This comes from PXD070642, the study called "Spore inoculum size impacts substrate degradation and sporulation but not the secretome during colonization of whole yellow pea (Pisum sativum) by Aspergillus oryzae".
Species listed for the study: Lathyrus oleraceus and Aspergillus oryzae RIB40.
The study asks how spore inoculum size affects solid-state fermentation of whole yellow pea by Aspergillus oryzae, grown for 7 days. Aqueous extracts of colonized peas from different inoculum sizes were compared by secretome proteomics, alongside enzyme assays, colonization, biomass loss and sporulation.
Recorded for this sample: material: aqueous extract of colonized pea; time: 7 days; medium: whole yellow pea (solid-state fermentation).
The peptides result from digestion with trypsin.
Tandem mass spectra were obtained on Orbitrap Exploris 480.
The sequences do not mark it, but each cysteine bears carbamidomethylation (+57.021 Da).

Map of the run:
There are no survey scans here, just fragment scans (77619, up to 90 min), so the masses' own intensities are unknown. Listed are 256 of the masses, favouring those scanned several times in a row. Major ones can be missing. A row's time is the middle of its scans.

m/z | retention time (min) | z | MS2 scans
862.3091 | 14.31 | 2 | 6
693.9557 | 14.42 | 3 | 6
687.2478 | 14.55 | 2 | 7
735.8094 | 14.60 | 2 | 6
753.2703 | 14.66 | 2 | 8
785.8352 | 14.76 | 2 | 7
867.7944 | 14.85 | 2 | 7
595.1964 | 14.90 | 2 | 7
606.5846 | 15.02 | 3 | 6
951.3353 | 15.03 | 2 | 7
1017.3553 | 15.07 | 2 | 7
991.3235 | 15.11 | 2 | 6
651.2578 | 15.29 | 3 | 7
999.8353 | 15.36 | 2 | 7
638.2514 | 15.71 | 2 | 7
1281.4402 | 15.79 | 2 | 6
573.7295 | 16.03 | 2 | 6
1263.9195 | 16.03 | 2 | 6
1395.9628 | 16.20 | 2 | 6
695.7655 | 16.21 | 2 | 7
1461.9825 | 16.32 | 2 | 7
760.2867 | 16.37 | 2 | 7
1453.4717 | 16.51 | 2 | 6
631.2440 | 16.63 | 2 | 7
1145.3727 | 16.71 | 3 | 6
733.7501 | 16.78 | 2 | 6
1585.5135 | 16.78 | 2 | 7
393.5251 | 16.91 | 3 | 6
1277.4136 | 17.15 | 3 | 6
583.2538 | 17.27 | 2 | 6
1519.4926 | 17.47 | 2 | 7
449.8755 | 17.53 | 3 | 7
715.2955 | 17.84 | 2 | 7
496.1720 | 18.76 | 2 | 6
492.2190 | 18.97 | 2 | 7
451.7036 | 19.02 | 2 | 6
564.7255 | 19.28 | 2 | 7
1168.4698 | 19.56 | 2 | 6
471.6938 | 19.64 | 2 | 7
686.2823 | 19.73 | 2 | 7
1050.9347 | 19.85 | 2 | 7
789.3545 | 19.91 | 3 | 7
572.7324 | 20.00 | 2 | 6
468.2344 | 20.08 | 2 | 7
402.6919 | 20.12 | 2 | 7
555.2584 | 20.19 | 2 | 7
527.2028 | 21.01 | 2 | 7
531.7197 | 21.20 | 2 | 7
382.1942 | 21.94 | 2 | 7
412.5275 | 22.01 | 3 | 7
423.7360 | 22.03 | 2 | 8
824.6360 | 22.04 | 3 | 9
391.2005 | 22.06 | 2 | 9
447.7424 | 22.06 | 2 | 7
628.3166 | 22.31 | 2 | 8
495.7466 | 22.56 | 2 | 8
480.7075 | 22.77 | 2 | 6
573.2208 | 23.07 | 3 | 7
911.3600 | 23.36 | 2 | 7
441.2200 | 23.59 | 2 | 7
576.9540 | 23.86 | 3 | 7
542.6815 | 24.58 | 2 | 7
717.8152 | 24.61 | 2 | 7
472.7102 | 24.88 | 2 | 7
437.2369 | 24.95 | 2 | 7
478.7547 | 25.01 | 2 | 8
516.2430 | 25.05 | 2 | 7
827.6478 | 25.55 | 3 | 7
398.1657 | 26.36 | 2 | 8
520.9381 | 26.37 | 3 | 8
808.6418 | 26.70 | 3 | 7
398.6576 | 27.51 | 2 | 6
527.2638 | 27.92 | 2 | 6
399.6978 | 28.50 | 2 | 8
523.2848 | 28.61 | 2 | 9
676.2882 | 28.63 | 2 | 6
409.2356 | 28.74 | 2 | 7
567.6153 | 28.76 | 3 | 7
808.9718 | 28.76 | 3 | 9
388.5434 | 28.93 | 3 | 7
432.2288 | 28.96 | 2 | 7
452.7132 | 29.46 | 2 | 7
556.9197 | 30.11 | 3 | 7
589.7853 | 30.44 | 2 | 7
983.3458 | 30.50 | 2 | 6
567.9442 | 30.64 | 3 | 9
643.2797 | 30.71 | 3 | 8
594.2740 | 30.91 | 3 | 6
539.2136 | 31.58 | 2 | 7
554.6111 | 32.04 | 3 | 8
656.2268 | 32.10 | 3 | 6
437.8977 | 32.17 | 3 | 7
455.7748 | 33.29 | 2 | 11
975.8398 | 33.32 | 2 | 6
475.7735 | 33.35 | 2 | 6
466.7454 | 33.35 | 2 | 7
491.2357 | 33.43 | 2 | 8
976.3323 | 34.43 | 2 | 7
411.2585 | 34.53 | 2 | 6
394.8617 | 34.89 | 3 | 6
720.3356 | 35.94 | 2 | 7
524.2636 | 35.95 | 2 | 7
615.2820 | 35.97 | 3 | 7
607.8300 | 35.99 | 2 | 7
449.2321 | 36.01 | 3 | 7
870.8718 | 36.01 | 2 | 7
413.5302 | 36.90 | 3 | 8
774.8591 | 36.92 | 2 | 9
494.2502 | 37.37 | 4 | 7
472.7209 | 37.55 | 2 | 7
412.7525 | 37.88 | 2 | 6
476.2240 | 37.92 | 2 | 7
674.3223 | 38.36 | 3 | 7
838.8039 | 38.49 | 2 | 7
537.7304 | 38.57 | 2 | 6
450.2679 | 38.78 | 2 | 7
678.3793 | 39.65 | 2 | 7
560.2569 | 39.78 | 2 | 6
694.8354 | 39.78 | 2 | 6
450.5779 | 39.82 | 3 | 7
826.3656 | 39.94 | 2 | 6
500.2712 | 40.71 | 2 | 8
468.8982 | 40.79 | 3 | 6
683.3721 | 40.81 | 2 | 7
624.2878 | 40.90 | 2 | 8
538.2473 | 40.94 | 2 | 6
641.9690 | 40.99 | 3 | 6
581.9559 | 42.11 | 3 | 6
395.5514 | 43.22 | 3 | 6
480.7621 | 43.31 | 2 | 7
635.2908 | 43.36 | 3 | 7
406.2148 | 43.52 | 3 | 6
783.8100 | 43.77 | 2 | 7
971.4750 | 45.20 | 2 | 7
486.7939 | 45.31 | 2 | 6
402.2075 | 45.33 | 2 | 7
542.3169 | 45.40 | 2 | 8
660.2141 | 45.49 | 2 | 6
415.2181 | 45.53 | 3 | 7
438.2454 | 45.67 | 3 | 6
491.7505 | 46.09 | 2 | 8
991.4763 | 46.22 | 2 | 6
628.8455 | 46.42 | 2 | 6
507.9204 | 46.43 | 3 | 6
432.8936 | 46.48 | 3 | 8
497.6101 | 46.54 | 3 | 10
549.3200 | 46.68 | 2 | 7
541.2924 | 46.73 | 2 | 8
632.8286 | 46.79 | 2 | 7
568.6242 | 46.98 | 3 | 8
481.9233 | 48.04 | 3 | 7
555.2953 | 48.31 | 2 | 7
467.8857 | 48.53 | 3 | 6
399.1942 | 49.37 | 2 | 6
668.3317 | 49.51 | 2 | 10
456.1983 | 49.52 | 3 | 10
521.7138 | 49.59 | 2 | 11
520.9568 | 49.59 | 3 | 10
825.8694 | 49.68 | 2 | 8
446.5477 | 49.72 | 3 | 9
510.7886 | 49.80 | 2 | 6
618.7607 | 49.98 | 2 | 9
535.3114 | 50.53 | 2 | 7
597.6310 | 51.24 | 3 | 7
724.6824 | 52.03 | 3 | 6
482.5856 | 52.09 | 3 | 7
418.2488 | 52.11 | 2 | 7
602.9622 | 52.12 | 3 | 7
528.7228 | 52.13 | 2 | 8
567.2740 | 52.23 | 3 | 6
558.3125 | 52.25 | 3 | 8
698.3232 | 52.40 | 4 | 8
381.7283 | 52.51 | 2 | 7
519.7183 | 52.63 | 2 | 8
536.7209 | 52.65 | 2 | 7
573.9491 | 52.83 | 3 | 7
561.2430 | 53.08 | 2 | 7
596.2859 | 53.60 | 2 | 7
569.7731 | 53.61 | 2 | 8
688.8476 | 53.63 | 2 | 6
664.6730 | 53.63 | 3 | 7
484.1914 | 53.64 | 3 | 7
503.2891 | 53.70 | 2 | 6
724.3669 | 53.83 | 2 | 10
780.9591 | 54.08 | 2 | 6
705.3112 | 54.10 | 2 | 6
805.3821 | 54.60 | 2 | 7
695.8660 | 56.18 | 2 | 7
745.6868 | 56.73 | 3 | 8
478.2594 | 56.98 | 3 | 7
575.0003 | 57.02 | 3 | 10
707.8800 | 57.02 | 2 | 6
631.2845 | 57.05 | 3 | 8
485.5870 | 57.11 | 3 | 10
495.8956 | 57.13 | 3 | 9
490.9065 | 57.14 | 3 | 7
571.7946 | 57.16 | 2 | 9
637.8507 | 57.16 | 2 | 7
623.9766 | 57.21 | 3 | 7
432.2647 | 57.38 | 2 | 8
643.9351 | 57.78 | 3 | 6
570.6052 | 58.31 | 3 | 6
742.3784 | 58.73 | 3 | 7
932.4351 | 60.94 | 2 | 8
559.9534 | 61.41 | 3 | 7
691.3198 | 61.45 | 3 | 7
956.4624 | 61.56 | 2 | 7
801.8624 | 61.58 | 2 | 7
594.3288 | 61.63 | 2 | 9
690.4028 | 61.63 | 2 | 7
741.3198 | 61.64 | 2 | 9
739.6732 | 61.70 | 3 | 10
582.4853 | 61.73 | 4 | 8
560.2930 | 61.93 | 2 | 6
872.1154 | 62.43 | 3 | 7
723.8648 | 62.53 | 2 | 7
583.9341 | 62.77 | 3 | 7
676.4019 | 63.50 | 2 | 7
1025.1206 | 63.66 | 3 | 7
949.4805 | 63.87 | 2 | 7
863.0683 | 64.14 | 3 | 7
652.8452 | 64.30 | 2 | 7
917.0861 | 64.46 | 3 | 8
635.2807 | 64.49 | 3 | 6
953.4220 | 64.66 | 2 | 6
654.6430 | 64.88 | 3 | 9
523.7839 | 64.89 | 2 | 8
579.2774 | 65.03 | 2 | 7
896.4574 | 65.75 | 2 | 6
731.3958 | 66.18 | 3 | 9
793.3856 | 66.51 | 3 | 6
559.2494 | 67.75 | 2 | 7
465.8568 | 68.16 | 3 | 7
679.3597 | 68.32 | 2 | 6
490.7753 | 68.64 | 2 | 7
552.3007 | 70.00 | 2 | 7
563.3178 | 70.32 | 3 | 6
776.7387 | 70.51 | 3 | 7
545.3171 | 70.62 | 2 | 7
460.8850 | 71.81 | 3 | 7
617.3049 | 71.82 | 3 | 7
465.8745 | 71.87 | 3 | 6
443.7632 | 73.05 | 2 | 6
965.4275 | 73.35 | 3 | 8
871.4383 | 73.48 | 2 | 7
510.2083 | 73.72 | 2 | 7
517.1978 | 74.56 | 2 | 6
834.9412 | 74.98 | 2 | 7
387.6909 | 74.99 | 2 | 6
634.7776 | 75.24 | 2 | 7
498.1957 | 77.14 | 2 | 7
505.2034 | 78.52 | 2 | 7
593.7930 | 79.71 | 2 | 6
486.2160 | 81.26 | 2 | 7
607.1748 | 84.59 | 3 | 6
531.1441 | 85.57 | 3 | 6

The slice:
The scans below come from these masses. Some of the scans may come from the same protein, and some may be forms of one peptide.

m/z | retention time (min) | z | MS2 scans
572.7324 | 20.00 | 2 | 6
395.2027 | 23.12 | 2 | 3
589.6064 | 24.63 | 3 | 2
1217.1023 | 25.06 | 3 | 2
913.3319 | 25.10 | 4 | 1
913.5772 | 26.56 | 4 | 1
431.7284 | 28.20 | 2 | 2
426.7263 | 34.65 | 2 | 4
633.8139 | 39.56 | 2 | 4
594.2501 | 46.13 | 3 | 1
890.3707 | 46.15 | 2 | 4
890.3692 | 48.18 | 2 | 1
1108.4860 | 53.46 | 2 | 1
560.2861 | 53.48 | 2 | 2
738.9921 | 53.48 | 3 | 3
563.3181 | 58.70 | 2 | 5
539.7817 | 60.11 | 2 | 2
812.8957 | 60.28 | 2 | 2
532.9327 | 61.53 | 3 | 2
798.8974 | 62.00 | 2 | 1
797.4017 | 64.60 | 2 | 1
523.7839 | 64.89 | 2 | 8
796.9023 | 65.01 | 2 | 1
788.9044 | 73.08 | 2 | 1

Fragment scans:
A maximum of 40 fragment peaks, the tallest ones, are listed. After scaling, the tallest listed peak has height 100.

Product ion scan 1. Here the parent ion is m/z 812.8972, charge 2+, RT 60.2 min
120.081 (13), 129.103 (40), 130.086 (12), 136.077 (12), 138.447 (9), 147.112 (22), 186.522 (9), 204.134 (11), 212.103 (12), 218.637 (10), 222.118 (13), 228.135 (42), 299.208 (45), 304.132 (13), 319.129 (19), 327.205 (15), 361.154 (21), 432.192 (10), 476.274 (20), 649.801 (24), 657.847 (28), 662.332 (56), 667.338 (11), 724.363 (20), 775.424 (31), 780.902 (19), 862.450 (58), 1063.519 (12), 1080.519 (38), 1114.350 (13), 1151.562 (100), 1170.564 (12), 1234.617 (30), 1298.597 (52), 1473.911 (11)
Best candidate: LGGVM(ox)AW(diox)SLGEDTLK
Confidence: 90%
From: chitinase (AO090020000207, Q2U4T9)
Marked peaks:
1151.56 y10
862.45 y8
662.33 y6
1298.60 y11
299.21 a4
228.14 b3
129.10 y1-H2O
1080.52 y9
775.42 y7
649.80 y11(2+)
147.11 y1
361.15 int(GGVM(ox))
476.27 y4
780.90 p-CH4SO(2+)
327.21 b4
304.13 int(GVM(ox))
130.09 y1-NH3

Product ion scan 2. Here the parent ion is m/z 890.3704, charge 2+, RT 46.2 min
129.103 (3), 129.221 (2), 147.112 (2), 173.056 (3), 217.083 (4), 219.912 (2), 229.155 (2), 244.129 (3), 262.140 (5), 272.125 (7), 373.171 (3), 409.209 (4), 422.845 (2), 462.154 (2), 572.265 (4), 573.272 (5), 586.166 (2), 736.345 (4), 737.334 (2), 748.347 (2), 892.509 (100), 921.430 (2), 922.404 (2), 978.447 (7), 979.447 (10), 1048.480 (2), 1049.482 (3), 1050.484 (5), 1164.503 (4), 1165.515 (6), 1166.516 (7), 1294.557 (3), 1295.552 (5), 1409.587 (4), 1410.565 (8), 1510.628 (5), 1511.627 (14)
Best candidate: DGVTDEDAGGQYYFDK
Confidence: 90%
From: chitinase (AO090020000207, Q2U4T9)
Marked peaks:
272.13 b3
262.14 y2
409.21 y3
572.27 y4
244.13 a3
129.10 y1-H2O
373.17 b4
173.06 b2
1048.48 y9
147.11 y1

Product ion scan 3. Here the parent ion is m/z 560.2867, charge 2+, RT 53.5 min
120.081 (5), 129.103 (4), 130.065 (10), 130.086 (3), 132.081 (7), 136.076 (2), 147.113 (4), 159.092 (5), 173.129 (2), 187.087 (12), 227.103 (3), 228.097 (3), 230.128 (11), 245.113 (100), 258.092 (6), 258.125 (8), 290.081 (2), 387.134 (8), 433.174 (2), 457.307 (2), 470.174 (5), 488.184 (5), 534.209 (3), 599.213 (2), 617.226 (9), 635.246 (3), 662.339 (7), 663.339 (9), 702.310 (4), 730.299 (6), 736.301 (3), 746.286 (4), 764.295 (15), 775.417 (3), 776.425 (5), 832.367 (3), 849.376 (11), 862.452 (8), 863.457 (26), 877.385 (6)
Relative to scan 1, the neutral mass is about 505.22 Da lighter. Recurring here: scan 1's y1, y6, y7 and y8.
Best candidate: AWSLGEDTLK
Confidence: 80%
From: chitinase (AO090020000207, Q2U4T9), if the peptide is right
Marked peaks:
230.13 a2
862.45 y8
258.13 b2
662.34 y6
159.09 imm. W
129.10 y1-H2O
147.11 y1
775.42 y7
130.09 y1-NH3

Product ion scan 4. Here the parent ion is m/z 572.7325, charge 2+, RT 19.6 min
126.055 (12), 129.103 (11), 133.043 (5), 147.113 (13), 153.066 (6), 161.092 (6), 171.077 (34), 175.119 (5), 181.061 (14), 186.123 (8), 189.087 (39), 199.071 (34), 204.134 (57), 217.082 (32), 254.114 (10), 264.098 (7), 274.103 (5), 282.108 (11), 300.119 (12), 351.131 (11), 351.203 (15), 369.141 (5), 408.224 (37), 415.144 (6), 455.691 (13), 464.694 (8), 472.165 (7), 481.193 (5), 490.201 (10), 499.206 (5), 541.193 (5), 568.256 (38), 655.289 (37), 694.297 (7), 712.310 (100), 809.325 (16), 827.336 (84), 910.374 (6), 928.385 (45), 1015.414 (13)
Best candidate: ESTDGSCGFGK
Confidence: 99%
From: chitinase (AO090020000207, Q2U4T9)
Marked peaks:
712.31 y7
827.34 y8
204.13 y2
928.39 y9
189.09 a2
568.26 y5
655.29 y6
408.22 y4
199.07 b2-H2O
217.08 b2
809.33 y8-H2O
351.20 y3
455.69 y9-H2O(2+)
1015.41 y10
147.11 y1
300.12 b3-H2O
129.10 y1-H2O
186.12 y2-H2O
464.69 y9(2+)
694.30 y7-H2O
472.17 b5-H2O
415.14 b4-H2O
910.37 y9-H2O
274.10 int(TDG)
499.21 y10-H2O(2+)
133.04 imm. C(cam)

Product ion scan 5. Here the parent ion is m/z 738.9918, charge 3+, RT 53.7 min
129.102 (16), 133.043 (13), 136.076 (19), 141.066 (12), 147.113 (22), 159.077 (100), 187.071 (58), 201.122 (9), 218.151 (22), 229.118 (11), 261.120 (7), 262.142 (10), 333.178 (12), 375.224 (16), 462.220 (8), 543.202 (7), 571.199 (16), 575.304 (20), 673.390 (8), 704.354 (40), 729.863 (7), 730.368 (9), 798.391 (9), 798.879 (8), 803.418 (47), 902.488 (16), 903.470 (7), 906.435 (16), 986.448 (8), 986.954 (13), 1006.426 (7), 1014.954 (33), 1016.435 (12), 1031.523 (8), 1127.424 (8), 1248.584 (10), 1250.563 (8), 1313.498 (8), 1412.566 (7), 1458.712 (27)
Best candidate: DAGCDTHPLGCEVVELEDAK
Confidence: 99%
From: chitinase (AO090020000207, Q2U4T9)
Marked peaks:
159.08 a2
187.07 b2
803.42 y7
704.35 y6
1014.95 y18(2+)
1458.71 y13
147.11 y1
218.15 y2
575.30 y5
902.49 y8
906.44 y16(2+)
129.10 y1-H2O
133.04 imm. C(cam)
986.95 y17(2+) isotope
333.18 y3
229.12 int(EV)
1248.58 y11
730.37 y13(2+) isotope
798.39 y14(2+)
201.12 y2-NH3
462.22 y4
1313.50 b12
1031.52 y9
986.45 y17(2+)
1412.57 b13
729.86 y13(2+)
1006.43 y18-NH3(2+)

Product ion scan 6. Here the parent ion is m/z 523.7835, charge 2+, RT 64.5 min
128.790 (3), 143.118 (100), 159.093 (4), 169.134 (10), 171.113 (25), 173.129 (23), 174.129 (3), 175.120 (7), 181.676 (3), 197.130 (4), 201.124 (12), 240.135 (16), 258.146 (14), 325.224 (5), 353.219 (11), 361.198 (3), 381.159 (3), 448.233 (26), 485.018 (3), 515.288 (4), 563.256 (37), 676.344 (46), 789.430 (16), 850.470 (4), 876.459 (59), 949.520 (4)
Best candidate: GISLIDSWR
Confidence: 99%
From: chitinase (AO090020000207, Q2U4T9)
Marked peaks:
143.12 a2
876.46 y7
676.34 y5
563.26 y4
448.23 y3
171.11 b2
173.13 int(IS-CO)
240.14 b3-H2O
789.43 y6
258.15 b3
201.12 int(IS)
353.22 b4-H2O
175.12 y1
159.09 imm. W
361.20 y2

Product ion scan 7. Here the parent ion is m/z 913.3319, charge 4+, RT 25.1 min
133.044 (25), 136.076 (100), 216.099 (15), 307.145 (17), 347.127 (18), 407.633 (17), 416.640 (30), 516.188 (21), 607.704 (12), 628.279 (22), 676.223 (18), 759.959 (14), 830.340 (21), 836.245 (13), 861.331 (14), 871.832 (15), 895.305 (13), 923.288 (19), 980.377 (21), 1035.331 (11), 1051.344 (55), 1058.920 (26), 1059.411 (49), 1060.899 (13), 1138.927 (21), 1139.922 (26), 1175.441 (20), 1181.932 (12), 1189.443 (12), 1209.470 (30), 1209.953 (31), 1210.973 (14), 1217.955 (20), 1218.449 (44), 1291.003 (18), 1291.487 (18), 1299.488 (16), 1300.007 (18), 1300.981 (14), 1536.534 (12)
Best candidate: CPNGSCCSQYGTCGTTDAHCQAGCQSDYGTCK as its M+2 isotope
Confidence: 85%
From: chitinase (AO090020000207, Q2U4T9)
Marked peaks:
136.08 imm. Y
1051.34 b9
1218.45 y22(2+) isotope
1209.47 y22-NH3(2+)
1058.92 y19(2+)
133.04 a1
628.28 y5
1138.93 y20(2+)
516.19 b5
830.34 y7
1217.96 y22(2+)
1175.44 y10
923.29 b8
676.22 b6
1291.00 y23-NH3(2+)
307.15 y2
1299.49 y23(2+)
216.10 int(SQ)
871.83 y15(2+)
836.25 b7
1189.44 y21(2+)

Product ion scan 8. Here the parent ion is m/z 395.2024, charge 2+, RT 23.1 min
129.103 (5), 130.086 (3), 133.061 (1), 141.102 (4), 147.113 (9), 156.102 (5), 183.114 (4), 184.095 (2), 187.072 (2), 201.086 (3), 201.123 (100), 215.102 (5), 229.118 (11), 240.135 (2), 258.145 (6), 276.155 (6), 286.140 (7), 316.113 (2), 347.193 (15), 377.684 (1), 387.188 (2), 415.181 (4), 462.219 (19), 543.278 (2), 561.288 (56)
Best candidate: DIVDAEK
Confidence: 99%
From: chitinase (AO090020000207, Q2U4T9)
Marked peaks:
201.12 a2
561.29 y5
462.22 y4
347.19 y3
229.12 b2
147.11 y1
286.14 int(VDA)
276.16 y2
258.15 y2-H2O
215.10 int(VD)
129.10 y1-H2O
415.18 int(VDAE)
130.09 y1-NH3
201.09 int(AE)
316.11 int(DAE)
187.07 int(DA)
543.28 y5-H2O

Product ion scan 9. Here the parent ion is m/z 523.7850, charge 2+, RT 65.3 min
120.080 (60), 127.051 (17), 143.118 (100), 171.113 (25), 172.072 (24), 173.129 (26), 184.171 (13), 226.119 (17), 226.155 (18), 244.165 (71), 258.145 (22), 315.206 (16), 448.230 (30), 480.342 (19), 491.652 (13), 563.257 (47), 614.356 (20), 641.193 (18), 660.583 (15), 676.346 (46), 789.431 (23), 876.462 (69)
Same precursor as scan 6. The peaks in common include that scan's b2, b3, y3, y4, y5, y6 and y7.
Best candidate: GISLIDSWR
Confidence: 99%
From: chitinase (AO090020000207, Q2U4T9)
Marked peaks:
143.12 a2
876.46 y7
563.26 y4
676.35 y5
448.23 y3
171.11 b2
789.43 y6
258.15 b3

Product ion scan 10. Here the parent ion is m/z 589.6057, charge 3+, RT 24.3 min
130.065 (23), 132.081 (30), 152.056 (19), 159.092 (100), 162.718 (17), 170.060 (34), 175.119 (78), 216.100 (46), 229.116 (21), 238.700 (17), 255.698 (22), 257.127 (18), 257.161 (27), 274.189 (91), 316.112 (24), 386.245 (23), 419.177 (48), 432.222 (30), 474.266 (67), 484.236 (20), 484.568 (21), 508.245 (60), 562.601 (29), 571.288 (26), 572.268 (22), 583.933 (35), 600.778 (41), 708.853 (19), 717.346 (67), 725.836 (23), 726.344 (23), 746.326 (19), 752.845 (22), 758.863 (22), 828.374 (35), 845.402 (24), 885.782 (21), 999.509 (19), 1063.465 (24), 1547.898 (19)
Best candidate: WEHLHAM(ox)QEGVQER as its M+1 isotope
Confidence: 98%
From: chitinase (AO090020000207, Q2U4T9)
Marked peaks:
159.09 imm. W
175.12 y1
717.35 y6
600.78 y10(2+)
828.37 y7-NH3
432.22 y3
571.29 y5-NH3
1063.47 y9
845.40 y7
726.34 y12(2+) isotope
725.84 y12(2+)

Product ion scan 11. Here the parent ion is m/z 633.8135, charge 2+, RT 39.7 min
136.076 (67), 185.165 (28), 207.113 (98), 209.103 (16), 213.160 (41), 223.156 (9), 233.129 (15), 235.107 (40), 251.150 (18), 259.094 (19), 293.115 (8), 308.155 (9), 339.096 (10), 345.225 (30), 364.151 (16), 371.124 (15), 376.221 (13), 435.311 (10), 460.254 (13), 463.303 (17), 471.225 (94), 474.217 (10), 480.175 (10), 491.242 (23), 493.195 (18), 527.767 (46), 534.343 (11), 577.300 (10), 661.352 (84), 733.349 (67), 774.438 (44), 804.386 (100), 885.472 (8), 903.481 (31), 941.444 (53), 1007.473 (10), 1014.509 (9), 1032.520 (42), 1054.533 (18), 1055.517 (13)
Best candidate: AYEEIGLDTQK
Confidence: 99%
From: chitinase (AO090020000207, Q2U4T9)
Marked peaks:
207.11 a2
661.35 y6
136.08 imm. Y
774.44 y7
1032.52 y9
235.11 b2
903.48 y8
491.24 y4
259.09 int(EE)
493.20 b4
364.15 b3
376.22 y3
474.22 y4-NH3
1014.51 y9-H2O
293.12 int(YE)
885.47 y8-H2O

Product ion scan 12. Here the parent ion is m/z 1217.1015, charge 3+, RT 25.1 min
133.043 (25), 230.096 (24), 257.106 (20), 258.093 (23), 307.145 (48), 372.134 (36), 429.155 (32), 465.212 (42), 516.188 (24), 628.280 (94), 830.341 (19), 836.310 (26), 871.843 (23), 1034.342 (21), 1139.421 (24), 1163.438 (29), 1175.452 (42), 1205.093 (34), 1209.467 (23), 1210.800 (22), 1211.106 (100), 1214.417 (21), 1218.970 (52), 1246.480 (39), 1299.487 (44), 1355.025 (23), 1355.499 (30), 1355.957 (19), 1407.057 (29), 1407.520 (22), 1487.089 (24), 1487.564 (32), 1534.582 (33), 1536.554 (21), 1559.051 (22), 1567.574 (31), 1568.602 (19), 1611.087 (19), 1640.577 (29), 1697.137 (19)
Best candidate: CPNGSCCSQ(deam)YGTCGTTDAHCQAGCQSDYGTCK
Confidence: 75%
Alternatives: CPNGSCCSQYGTCGTTDAHCQAGCQSDYGTCK as its M+1 isotope (10%)
From: chitinase (AO090020000207, Q2U4T9)
Marked peaks for the first candidate:
1211.11 p-H2O(3+)
628.28 y5
307.15 y2
1299.49 y23(2+)
1175.45 y10
465.21 y4
1246.48 y11
372.13 b3
1534.58 y13
1487.56 y26(2+)
429.16 b4
1567.57 y27(2+)
1355.50 y24-NH3(2+)
836.31 y14(2+)
133.04 a1
230.10 a2
516.19 b5
871.84 y15(2+)
1209.47 y22-NH3(2+)
1355.03 y24-H2O(2+)
258.09 b2
1559.05 y27-NH3(2+)
1407.52 y25(2+)
1611.09 y28(2+)
830.34 y7

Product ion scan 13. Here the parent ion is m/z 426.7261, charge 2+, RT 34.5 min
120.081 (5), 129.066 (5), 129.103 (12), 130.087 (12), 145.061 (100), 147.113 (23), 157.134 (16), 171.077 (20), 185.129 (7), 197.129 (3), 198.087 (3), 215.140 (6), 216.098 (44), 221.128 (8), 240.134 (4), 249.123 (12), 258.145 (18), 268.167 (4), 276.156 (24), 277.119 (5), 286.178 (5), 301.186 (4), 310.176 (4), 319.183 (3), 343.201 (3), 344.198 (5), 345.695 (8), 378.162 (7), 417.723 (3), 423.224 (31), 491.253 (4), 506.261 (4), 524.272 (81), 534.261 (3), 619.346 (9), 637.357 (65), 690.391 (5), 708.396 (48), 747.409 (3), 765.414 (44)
Best candidate: SGALTFEK
Confidence: 99%
From: chitinase (AO090020000207, Q2U4T9)
Marked peaks:
145.06 b2
524.27 y4
637.36 y5
708.40 y6
765.41 y7
216.10 b3
423.22 y3
276.16 y2
147.11 y1
258.15 y2-H2O
157.13 int(AL-CO)
129.10 y1-H2O
249.12 int(TF)
130.09 y1-NH3
619.35 y5-H2O
221.13 int(TF-CO)
345.70 y6-H2O(2+)
185.13 int(AL)
215.14 int(LT)
120.08 imm. F
277.12 int(FE)
286.18 int(ALT)
129.07 int(GA)
506.26 y4-H2O
491.25 int(LTFE)
268.17 int(ALT-H2O)
310.18 y5-H2O(2+)
319.18 y5(2+)
198.09 b3-H2O
417.72 p-H2O(2+)
197.13 int(LT-H2O)
747.41 y7-H2O

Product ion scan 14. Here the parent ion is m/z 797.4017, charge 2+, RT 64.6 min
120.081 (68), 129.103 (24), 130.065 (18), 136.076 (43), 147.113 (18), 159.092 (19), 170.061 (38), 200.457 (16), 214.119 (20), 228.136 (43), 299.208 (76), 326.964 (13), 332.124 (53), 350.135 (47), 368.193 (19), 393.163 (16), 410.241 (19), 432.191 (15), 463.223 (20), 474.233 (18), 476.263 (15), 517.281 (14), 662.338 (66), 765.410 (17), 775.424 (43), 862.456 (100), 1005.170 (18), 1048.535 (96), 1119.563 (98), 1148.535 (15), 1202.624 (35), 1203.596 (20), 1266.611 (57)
Best candidate: LGGVM(ox)AWSLGEDTLK as its M+1 isotope
Confidence: 99%
From: chitinase (AO090020000207, Q2U4T9)
Marked peaks:
862.46 y8
1119.56 y10
1048.54 y9
662.34 y6
1266.61 y11
775.42 y7
228.14 b3
129.10 y1-H2O
214.12 int(GGV)
410.24 b5-CH4SO
159.09 imm. W
147.11 y1

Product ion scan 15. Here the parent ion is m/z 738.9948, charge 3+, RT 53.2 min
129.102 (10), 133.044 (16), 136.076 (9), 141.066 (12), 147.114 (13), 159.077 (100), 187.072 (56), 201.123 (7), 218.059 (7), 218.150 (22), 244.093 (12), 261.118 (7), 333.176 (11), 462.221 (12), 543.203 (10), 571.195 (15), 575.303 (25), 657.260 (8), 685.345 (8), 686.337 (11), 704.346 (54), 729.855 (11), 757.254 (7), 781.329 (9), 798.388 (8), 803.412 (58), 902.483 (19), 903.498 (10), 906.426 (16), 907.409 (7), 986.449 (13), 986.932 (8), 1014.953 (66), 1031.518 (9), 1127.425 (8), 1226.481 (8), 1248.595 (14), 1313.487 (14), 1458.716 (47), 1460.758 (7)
Same precursor as scan 5 and at about the same time. The peaks in common include that scan's y8, y9, y13, y13(2+), y14(2+), y16(2+), y17(2+) and y18(2+).
Best candidate: DAGCDTHPLGCEVVELEDAK
Confidence: 99%
From: chitinase (AO090020000207, Q2U4T9)
Marked peaks:
159.08 a2
1014.95 y18(2+)
803.41 y7
187.07 b2
704.35 y6
1458.72 y13
575.30 y5
218.15 y2
902.48 y8
906.43 y16(2+)
133.04 imm. C(cam)
1313.49 b12
147.11 y1
986.45 y17(2+)
462.22 y4
244.09 b3
333.18 y3
686.34 y6-H2O
729.86 y13(2+)
129.10 y1-H2O
1031.52 y9
798.39 y14(2+)
201.12 y2-NH3
218.06 int(GC)
757.25 b7

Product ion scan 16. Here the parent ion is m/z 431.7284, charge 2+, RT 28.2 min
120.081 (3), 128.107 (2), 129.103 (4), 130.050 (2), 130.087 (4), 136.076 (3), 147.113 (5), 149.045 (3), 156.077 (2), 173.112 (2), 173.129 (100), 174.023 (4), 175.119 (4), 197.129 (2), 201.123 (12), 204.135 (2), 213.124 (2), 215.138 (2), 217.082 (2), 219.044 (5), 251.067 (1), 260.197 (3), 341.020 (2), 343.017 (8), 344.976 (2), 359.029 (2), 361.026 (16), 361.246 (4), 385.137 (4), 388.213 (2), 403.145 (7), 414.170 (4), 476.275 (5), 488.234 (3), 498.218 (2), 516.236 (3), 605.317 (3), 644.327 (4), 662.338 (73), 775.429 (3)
Relative to scan 1, the neutral mass is about 762.34 Da lighter. The peaks in common include scan 1's y1, y4, y6 and y7.
Best candidate: SLGEDTLK
Confidence: 99%
From: chitinase (AO090020000207, Q2U4T9)
Marked peaks:
173.13 a2
662.34 y6
201.12 b2
403.15 int(GEDT)
147.11 y1
476.28 y4
129.10 y1-H2O
361.25 y3
130.09 y1-NH3
644.33 y6-H2O
605.32 y5
260.20 y2
775.43 y7
217.08 int(DT)
215.14 int(TL)
197.13 int(TL-H2O)
388.21 y7(2+)

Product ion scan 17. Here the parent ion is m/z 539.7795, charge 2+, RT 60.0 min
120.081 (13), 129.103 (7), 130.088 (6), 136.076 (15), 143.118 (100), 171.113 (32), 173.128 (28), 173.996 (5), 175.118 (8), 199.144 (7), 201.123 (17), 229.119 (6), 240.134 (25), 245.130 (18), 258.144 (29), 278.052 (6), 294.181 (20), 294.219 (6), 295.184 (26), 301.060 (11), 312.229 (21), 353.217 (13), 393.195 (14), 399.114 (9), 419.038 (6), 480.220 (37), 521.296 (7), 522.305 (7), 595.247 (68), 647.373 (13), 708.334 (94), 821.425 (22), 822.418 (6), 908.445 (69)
Relative to scan 9, the neutral mass is about 31.99 Da heavier. Shared peaks include scan 9's b2 and b3. Moved by the same mass: scan 9's y3 to 480.22, y4 to 595.25, y5 to 708.33, y6 to 821.43, y7 to 908.45.
Best candidate: GISLIDSW(diox)R
Confidence: 90%
From: chitinase (AO090020000207, Q2U4T9)
Marked peaks:
143.12 a2
708.33 y5
908.45 y7
595.25 y4
480.22 y3
171.11 b2
258.14 b3
173.13 int(IS-CO)
240.13 b3-H2O
821.43 y6
201.12 int(IS)
393.20 y2
353.22 b4-H2O
175.12 y1
229.12 int(ID)

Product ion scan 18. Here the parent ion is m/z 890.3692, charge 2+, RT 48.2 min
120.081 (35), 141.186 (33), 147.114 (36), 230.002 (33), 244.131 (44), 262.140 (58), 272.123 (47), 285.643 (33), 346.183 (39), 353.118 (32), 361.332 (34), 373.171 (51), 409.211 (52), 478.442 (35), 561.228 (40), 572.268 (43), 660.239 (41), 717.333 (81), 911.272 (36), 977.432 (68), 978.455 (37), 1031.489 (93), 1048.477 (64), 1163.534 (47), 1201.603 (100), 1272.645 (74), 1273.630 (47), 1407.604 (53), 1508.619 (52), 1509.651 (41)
Same precursor as scan 2, but 2 min later. Recurring here: scan 2's b3, b4, y1, y2, y3, y4 and y9.
Best candidate: DGVTDEDAGGQYYFDK
Confidence: 99%
From: chitinase (AO090020000207, Q2U4T9)
Marked peaks:
717.33 y5-H2O
977.43 y8
1048.48 y9
262.14 y2
409.21 y3
1508.62 y13
373.17 b4
272.12 b3
244.13 a3
572.27 y4
147.11 y1
120.08 imm. F

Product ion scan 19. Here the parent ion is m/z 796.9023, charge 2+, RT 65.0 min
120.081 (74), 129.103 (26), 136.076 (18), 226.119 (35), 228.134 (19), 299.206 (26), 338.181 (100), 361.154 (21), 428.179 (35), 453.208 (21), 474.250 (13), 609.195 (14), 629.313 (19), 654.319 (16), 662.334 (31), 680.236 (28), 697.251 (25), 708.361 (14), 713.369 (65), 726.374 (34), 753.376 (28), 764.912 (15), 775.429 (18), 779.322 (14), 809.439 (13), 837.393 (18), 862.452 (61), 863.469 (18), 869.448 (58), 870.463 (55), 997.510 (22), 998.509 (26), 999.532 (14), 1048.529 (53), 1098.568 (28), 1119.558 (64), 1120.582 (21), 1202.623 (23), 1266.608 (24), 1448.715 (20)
Compared with scan 1, the neutral mass is about 31.99 Da lighter. The peaks in common include that scan's b3, y6, y7 and y8. Shifted by that mass: that scan's y9 to 1048.53, y10 to 1119.56, y11 to 1266.61.
Best candidate: LGGVM(ox)AWSLGEDTLK
Confidence: 99%
From: chitinase (AO090020000207, Q2U4T9)
Marked peaks:
1119.56 y10
862.45 y8
1048.53 y9
662.33 y6
129.10 y1-H2O
1266.61 y11
361.15 int(GGVM(ox))
228.13 b3
775.43 y7

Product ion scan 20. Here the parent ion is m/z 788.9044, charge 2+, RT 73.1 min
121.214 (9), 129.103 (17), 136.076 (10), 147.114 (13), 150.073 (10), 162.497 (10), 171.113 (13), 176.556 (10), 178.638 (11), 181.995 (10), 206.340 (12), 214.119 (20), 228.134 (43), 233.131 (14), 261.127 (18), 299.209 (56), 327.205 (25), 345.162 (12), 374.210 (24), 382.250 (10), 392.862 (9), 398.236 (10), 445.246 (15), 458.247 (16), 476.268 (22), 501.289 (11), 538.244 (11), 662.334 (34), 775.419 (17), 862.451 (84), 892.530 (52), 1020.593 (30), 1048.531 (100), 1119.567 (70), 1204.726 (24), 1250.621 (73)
Relative to scan 19, the neutral mass is about 16.00 Da lighter. Shared peaks include that scan's b3, y6, y7, y8, y9 and y10. Shifted by that mass: scan 19's y11 to 1250.62.
Best candidate: LGGVMAWSLGEDTLK
Confidence: 99%
From: chitinase (AO090020000207, Q2U4T9)
Marked peaks:
1048.53 y9
862.45 y8
1250.62 y11
1119.57 y10
299.21 a4
228.13 b3
662.33 y6
327.21 b4
476.27 y4
214.12 int(GGV)
129.10 y1-H2O
775.42 y7
458.25 b5
171.11 b2
147.11 y1

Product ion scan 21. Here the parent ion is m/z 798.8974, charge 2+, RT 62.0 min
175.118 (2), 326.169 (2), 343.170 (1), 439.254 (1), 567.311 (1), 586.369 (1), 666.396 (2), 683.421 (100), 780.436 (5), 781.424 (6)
Best candidate: unassigned

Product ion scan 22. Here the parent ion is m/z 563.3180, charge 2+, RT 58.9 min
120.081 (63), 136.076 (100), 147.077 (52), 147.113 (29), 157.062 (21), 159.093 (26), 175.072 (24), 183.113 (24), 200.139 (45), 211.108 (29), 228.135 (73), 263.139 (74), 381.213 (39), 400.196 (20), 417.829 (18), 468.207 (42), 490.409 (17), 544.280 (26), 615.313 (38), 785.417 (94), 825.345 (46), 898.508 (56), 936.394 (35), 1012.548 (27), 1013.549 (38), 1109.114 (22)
Best candidate: INLGLAYYAK
Confidence: 99%
From: chitinase (AO090020000207, Q2U4T9)
Marked peaks:
136.08 imm. Y
785.42 y7
228.14 b2
898.51 y8
200.14 a2
381.21 y3
615.31 y5
211.11 b2-NH3
147.11 y1
1012.55 y9
544.28 y4

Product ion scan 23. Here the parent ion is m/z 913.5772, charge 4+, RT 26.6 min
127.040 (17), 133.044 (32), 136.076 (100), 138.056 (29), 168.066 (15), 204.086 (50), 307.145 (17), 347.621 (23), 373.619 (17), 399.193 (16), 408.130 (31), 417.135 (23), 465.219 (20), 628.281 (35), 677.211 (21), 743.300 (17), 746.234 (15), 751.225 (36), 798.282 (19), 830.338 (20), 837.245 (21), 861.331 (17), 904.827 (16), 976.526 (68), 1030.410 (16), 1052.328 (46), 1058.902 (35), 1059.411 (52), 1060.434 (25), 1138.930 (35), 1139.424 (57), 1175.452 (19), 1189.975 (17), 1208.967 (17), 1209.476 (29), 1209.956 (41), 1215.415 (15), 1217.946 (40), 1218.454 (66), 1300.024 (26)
Best candidate: CPN(deam)GSCCSQYGTCGTTDAHCQAGCQSDYGTCK as its M+2 isotope
Confidence: 85%
From: chitinase (AO090020000207, Q2U4T9)
Marked peaks:
136.08 imm. Y
1218.45 y22(2+) isotope
1139.42 y20(2+) isotope
1059.41 y19(2+) isotope
1052.33 b9
1217.95 y22(2+)
1058.90 y19(2+)
628.28 y5
1138.93 y20(2+)
133.04 a1
1209.48 y22-NH3(2+)
677.21 b6
837.25 b7
830.34 y7
465.22 y4
1175.45 y10
307.15 y2
1208.97 y22-H2O(2+)
743.30 y6
1030.41 y18(2+)
1215.42 b10

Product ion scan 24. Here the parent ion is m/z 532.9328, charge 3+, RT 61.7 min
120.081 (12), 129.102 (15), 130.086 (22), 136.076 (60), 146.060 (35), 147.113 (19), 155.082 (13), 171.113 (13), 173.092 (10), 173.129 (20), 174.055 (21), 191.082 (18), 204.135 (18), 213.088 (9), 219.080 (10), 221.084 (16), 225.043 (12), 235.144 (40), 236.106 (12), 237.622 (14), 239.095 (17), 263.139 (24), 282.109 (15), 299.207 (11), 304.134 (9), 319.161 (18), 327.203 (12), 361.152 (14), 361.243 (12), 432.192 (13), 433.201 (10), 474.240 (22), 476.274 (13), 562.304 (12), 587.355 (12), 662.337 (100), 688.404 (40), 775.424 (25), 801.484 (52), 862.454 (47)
Against scan 19, this peptide measures about 3.99 Da heavier. Recurring here: scan 19's y6, y7 and y8.
Best candidate: LGGVM(ox)AW(kyn)SLGEDTLK
Confidence: 90%
From: chitinase (AO090020000207, Q2U4T9)
Marked peaks:
662.34 y6
862.45 y8
775.42 y7
130.09 y1-NH3
474.24 b5
147.11 y1
129.10 y1-H2O
361.15 int(GGVM(ox))
476.27 y4
171.11 b2
361.24 y3
327.20 b4
299.21 a4
304.13 int(GVM(ox))

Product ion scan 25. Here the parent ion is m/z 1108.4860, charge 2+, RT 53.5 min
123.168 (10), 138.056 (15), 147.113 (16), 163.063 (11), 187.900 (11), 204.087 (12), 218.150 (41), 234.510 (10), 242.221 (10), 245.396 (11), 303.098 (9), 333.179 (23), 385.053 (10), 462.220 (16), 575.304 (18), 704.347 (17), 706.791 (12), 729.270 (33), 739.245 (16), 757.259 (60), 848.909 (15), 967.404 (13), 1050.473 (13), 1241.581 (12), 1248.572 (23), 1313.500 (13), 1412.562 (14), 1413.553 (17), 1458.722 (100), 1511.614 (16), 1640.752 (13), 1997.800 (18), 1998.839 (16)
Best candidate: DAGCDTHPLGCEVVELEDAK as its M+1 isotope
Confidence: 99%
From: chitinase (AO090020000207, Q2U4T9)
Marked peaks:
1458.72 y13
757.26 b7
218.15 y2
1248.57 y11
333.18 y3
575.30 y5
1997.80 b18
1413.55 b13 isotope
704.35 y6
739.25 b7-H2O
462.22 y4
147.11 y1
1511.61 b14
848.91 y15(2+)
1412.56 b13
1050.47 y19(2+)
1313.50 b12
967.40 b9
706.79 b13(2+)

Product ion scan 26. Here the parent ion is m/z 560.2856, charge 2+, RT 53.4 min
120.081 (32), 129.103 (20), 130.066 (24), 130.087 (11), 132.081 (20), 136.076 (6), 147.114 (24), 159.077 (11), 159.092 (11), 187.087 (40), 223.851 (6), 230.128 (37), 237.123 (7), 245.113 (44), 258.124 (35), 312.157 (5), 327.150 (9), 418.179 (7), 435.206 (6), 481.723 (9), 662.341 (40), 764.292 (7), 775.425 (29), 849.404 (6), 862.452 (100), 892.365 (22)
Relative to scan 16, this peptide measures about 257.11 Da heavier. Shared peaks include scan 16's y1, y6 and y7. Moved by the same mass: scan 16's y5 to 862.45 (y8 here).
Best candidate: AWSLGEDTLK
Confidence: 90%
From: chitinase (AO090020000207, Q2U4T9)
Marked peaks:
862.45 y8
662.34 y6
230.13 a2
258.12 b2
775.43 y7
147.11 y1
129.10 y1-H2O
130.09 y1-NH3
159.09 imm. W
327.15 b3-H2O

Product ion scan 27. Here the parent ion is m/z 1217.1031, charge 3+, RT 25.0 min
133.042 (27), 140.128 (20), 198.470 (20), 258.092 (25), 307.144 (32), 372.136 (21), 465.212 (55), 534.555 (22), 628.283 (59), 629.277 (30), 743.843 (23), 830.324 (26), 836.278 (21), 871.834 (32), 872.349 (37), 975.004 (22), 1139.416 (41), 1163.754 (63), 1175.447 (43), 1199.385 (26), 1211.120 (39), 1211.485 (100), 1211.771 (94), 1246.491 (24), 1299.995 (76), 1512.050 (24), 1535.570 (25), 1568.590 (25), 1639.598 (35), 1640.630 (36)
Best candidate: CPNGSCCSQYGTCGTTDAHCQ(deam)AGCQSDYGTCK
Confidence: 85%
From: chitinase (AO090020000207, Q2U4T9)
Marked peaks:
1300.00 y23(2+)
628.28 y5
465.21 y4
1175.45 y10
1139.42 y20(2+)
1211.12 p-H2O(3+)
872.35 y15(2+)
1639.60 y29(2+)
307.14 y2
133.04 a1
830.32 y7
258.09 b2
1535.57 y13
1246.49 y11
372.14 b3

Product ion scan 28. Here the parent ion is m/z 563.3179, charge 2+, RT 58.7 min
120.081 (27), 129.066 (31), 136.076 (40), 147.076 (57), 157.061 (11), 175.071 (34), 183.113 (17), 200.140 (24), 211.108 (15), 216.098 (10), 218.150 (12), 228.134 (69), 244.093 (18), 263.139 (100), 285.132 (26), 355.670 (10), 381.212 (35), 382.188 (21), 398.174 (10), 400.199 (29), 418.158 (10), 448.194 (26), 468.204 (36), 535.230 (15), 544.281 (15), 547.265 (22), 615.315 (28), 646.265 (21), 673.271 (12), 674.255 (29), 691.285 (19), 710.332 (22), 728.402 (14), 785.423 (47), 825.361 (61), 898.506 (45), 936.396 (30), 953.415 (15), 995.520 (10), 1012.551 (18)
Same precursor as scan 22 and at about the same time. The peaks in common include that scan's b2, y3, y4, y5, y7, y8 and y9.
Best candidate: INLGLAYYAK
Confidence: 99%
From: chitinase (AO090020000207, Q2U4T9)
Marked peaks:
228.13 b2
785.42 y7
898.51 y8
136.08 imm. Y
381.21 y3
615.32 y5
200.14 a2
1012.55 y9
544.28 y4
211.11 b2-NH3
728.40 y6
218.15 y2
995.52 y9-NH3
398.17 int(AYY)

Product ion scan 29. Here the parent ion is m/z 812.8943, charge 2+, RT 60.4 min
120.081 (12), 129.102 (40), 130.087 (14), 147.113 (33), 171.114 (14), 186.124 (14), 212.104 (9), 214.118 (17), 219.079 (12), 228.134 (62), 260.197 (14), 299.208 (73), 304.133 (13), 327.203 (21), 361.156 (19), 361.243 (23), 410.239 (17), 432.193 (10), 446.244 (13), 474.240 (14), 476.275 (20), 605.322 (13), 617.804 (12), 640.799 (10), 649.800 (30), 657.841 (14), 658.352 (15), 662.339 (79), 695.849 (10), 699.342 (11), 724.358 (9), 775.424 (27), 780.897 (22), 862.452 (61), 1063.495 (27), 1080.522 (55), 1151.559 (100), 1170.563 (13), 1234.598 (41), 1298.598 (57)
Same precursor as scan 1 and at about the same time. The peaks in common include that scan's y4, y6, y7, y8, y9, y10, y11 and y11(2+).
Best candidate: LGGVM(ox)AW(diox)SLGEDTLK
Confidence: 90%
From: chitinase (AO090020000207, Q2U4T9)
Marked peaks:
1151.56 y10
662.34 y6
299.21 a4
228.13 b3
862.45 y8
1298.60 y11
1080.52 y9
1234.60 y11-CH4SO
129.10 y1-H2O
147.11 y1
649.80 y11(2+)
775.42 y7
1063.50 y9-NH3
361.24 y3
780.90 p-CH4SO(2+)
327.20 b4
476.28 y4
361.16 int(GGVM(ox))
214.12 int(GGV)
410.24 b5-CH4SO
130.09 y1-NH3
171.11 b2
474.24 b5
260.20 y2
304.13 int(GVM(ox))
605.32 y5
446.24 a5
219.08 int(M(ox)A)
617.80 y11-CH4SO(2+)
699.34 y12(2+)
640.80 y11-H2O(2+)

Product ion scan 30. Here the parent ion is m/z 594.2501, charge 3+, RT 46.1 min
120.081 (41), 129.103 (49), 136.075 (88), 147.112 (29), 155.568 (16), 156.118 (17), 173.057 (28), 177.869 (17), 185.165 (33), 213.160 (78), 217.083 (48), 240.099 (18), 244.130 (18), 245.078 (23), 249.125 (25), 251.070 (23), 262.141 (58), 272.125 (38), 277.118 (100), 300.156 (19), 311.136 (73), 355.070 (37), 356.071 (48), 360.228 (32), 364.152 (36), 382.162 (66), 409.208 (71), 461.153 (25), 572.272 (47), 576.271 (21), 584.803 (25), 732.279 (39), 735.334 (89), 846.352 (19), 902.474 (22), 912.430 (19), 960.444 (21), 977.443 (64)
Best candidate: DGVTDEDAGGQYYFDK as its M+1 isotope
Confidence: 99%
From: chitinase (AO090020000207, Q2U4T9)
Marked peaks:
735.33 y5
136.08 imm. Y
409.21 y3
977.44 y8
262.14 y2
129.10 y1-H2O
217.08 int(TD)
572.27 y4
120.08 imm. F
732.28 b7
272.13 b3
147.11 y1
173.06 b2
461.15 int(TDED)
245.08 int(DE)
846.35 y6-NH3
244.13 a3

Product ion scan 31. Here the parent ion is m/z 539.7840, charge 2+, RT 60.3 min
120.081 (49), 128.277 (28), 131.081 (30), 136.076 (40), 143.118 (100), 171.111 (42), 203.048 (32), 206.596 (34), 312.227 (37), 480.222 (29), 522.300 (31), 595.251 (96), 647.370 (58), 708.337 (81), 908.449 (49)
Same precursor as scan 17 and at about the same time. Recurring here: scan 17's b2, y3, y4, y5 and y7.
Best candidate: GISLIDSW(diox)R
Confidence: 85%
From: chitinase (AO090020000207, Q2U4T9)
Marked peaks:
143.12 a2
595.25 y4
708.34 y5
908.45 y7
171.11 b2
480.22 y3

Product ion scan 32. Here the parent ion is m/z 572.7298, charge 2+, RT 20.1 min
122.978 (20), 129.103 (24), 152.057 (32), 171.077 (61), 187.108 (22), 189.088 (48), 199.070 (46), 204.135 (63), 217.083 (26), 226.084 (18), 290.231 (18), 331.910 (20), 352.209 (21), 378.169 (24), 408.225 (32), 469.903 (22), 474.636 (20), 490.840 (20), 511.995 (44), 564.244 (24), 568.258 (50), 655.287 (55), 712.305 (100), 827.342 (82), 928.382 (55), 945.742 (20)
Same precursor as scan 4 and at about the same time. Recurring here: scan 4's b2, y2, y4, y5, y6, y7, y8 and y9.
Best candidate: ESTDGSCGFGK
Confidence: 99%
From: chitinase (AO090020000207, Q2U4T9)
Marked peaks:
712.31 y7
827.34 y8
204.14 y2
928.38 y9
655.29 y6
568.26 y5
189.09 a2
199.07 b2-H2O
408.23 y4
217.08 b2
129.10 y1-H2O
187.11 y2-NH3

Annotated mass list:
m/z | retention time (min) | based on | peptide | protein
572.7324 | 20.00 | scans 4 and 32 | ESTDGSCGFGK | chitinase (Q2U4T9)
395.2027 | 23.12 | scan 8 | DIVDAEK | chitinase (Q2U4T9)
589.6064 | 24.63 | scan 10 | WEHLHAM(ox)QEGVQER as its M+1 isotope | chitinase (Q2U4T9)
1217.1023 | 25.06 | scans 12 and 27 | CPNGSCCSQYGTCGTTDAHCQ(deam)AGCQSDYGTCK | chitinase (Q2U4T9)
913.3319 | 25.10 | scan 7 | CPNGSCCSQYGTCGTTDAHCQAGCQSDYGTCK as its M+2 isotope | chitinase (Q2U4T9)
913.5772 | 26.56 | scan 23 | CPN(deam)GSCCSQYGTCGTTDAHCQAGCQSDYGTCK as its M+2 isotope | chitinase (Q2U4T9)
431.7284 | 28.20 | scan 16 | SLGEDTLK | chitinase (Q2U4T9)
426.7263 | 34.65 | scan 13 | SGALTFEK | chitinase (Q2U4T9)
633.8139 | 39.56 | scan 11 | AYEEIGLDTQK | chitinase (Q2U4T9)
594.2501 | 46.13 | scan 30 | DGVTDEDAGGQYYFDK as its M+1 isotope | chitinase (Q2U4T9)
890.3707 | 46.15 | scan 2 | DGVTDEDAGGQYYFDK | chitinase (Q2U4T9)
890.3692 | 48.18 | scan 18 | DGVTDEDAGGQYYFDK | chitinase (Q2U4T9)
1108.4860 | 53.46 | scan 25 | DAGCDTHPLGCEVVELEDAK as its M+1 isotope | chitinase (Q2U4T9)
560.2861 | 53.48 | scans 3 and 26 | AWSLGEDTLK | chitinase (Q2U4T9)
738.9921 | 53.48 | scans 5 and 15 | DAGCDTHPLGCEVVELEDAK | chitinase (Q2U4T9)
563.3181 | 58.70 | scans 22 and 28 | INLGLAYYAK | chitinase (Q2U4T9)
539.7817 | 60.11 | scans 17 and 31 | GISLIDSW(diox)R | chitinase (Q2U4T9)
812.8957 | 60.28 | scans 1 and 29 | LGGVM(ox)AW(diox)SLGEDTLK | chitinase (Q2U4T9)
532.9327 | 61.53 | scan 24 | LGGVM(ox)AW(kyn)SLGEDTLK | chitinase (Q2U4T9)
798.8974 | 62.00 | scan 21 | no label | -
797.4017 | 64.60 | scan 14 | LGGVM(ox)AWSLGEDTLK as its M+1 isotope | chitinase (Q2U4T9)
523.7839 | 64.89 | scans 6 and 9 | GISLIDSWR | chitinase (Q2U4T9)
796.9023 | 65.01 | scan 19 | LGGVM(ox)AWSLGEDTLK | chitinase (Q2U4T9)
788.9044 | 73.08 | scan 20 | LGGVMAWSLGEDTLK | chitinase (Q2U4T9)

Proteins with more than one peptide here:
- Scans 1, 2, 4, 5, 6, 7, 8, 9, 10, 11, 12, 13, 14, 15, 16, 17, 18, 19, 20, 22, 23, 24, 25, 26, 27, 28, 29, 30, 31 and 32: 13 peptides of chitinase (AO090020000207, Q2U4T9). These scans cover residues 230-250, 257-276, 283-290, 302-312, 315-355, 360-375 and 395-430 of its 431 residues. Scan 3 may belong here too.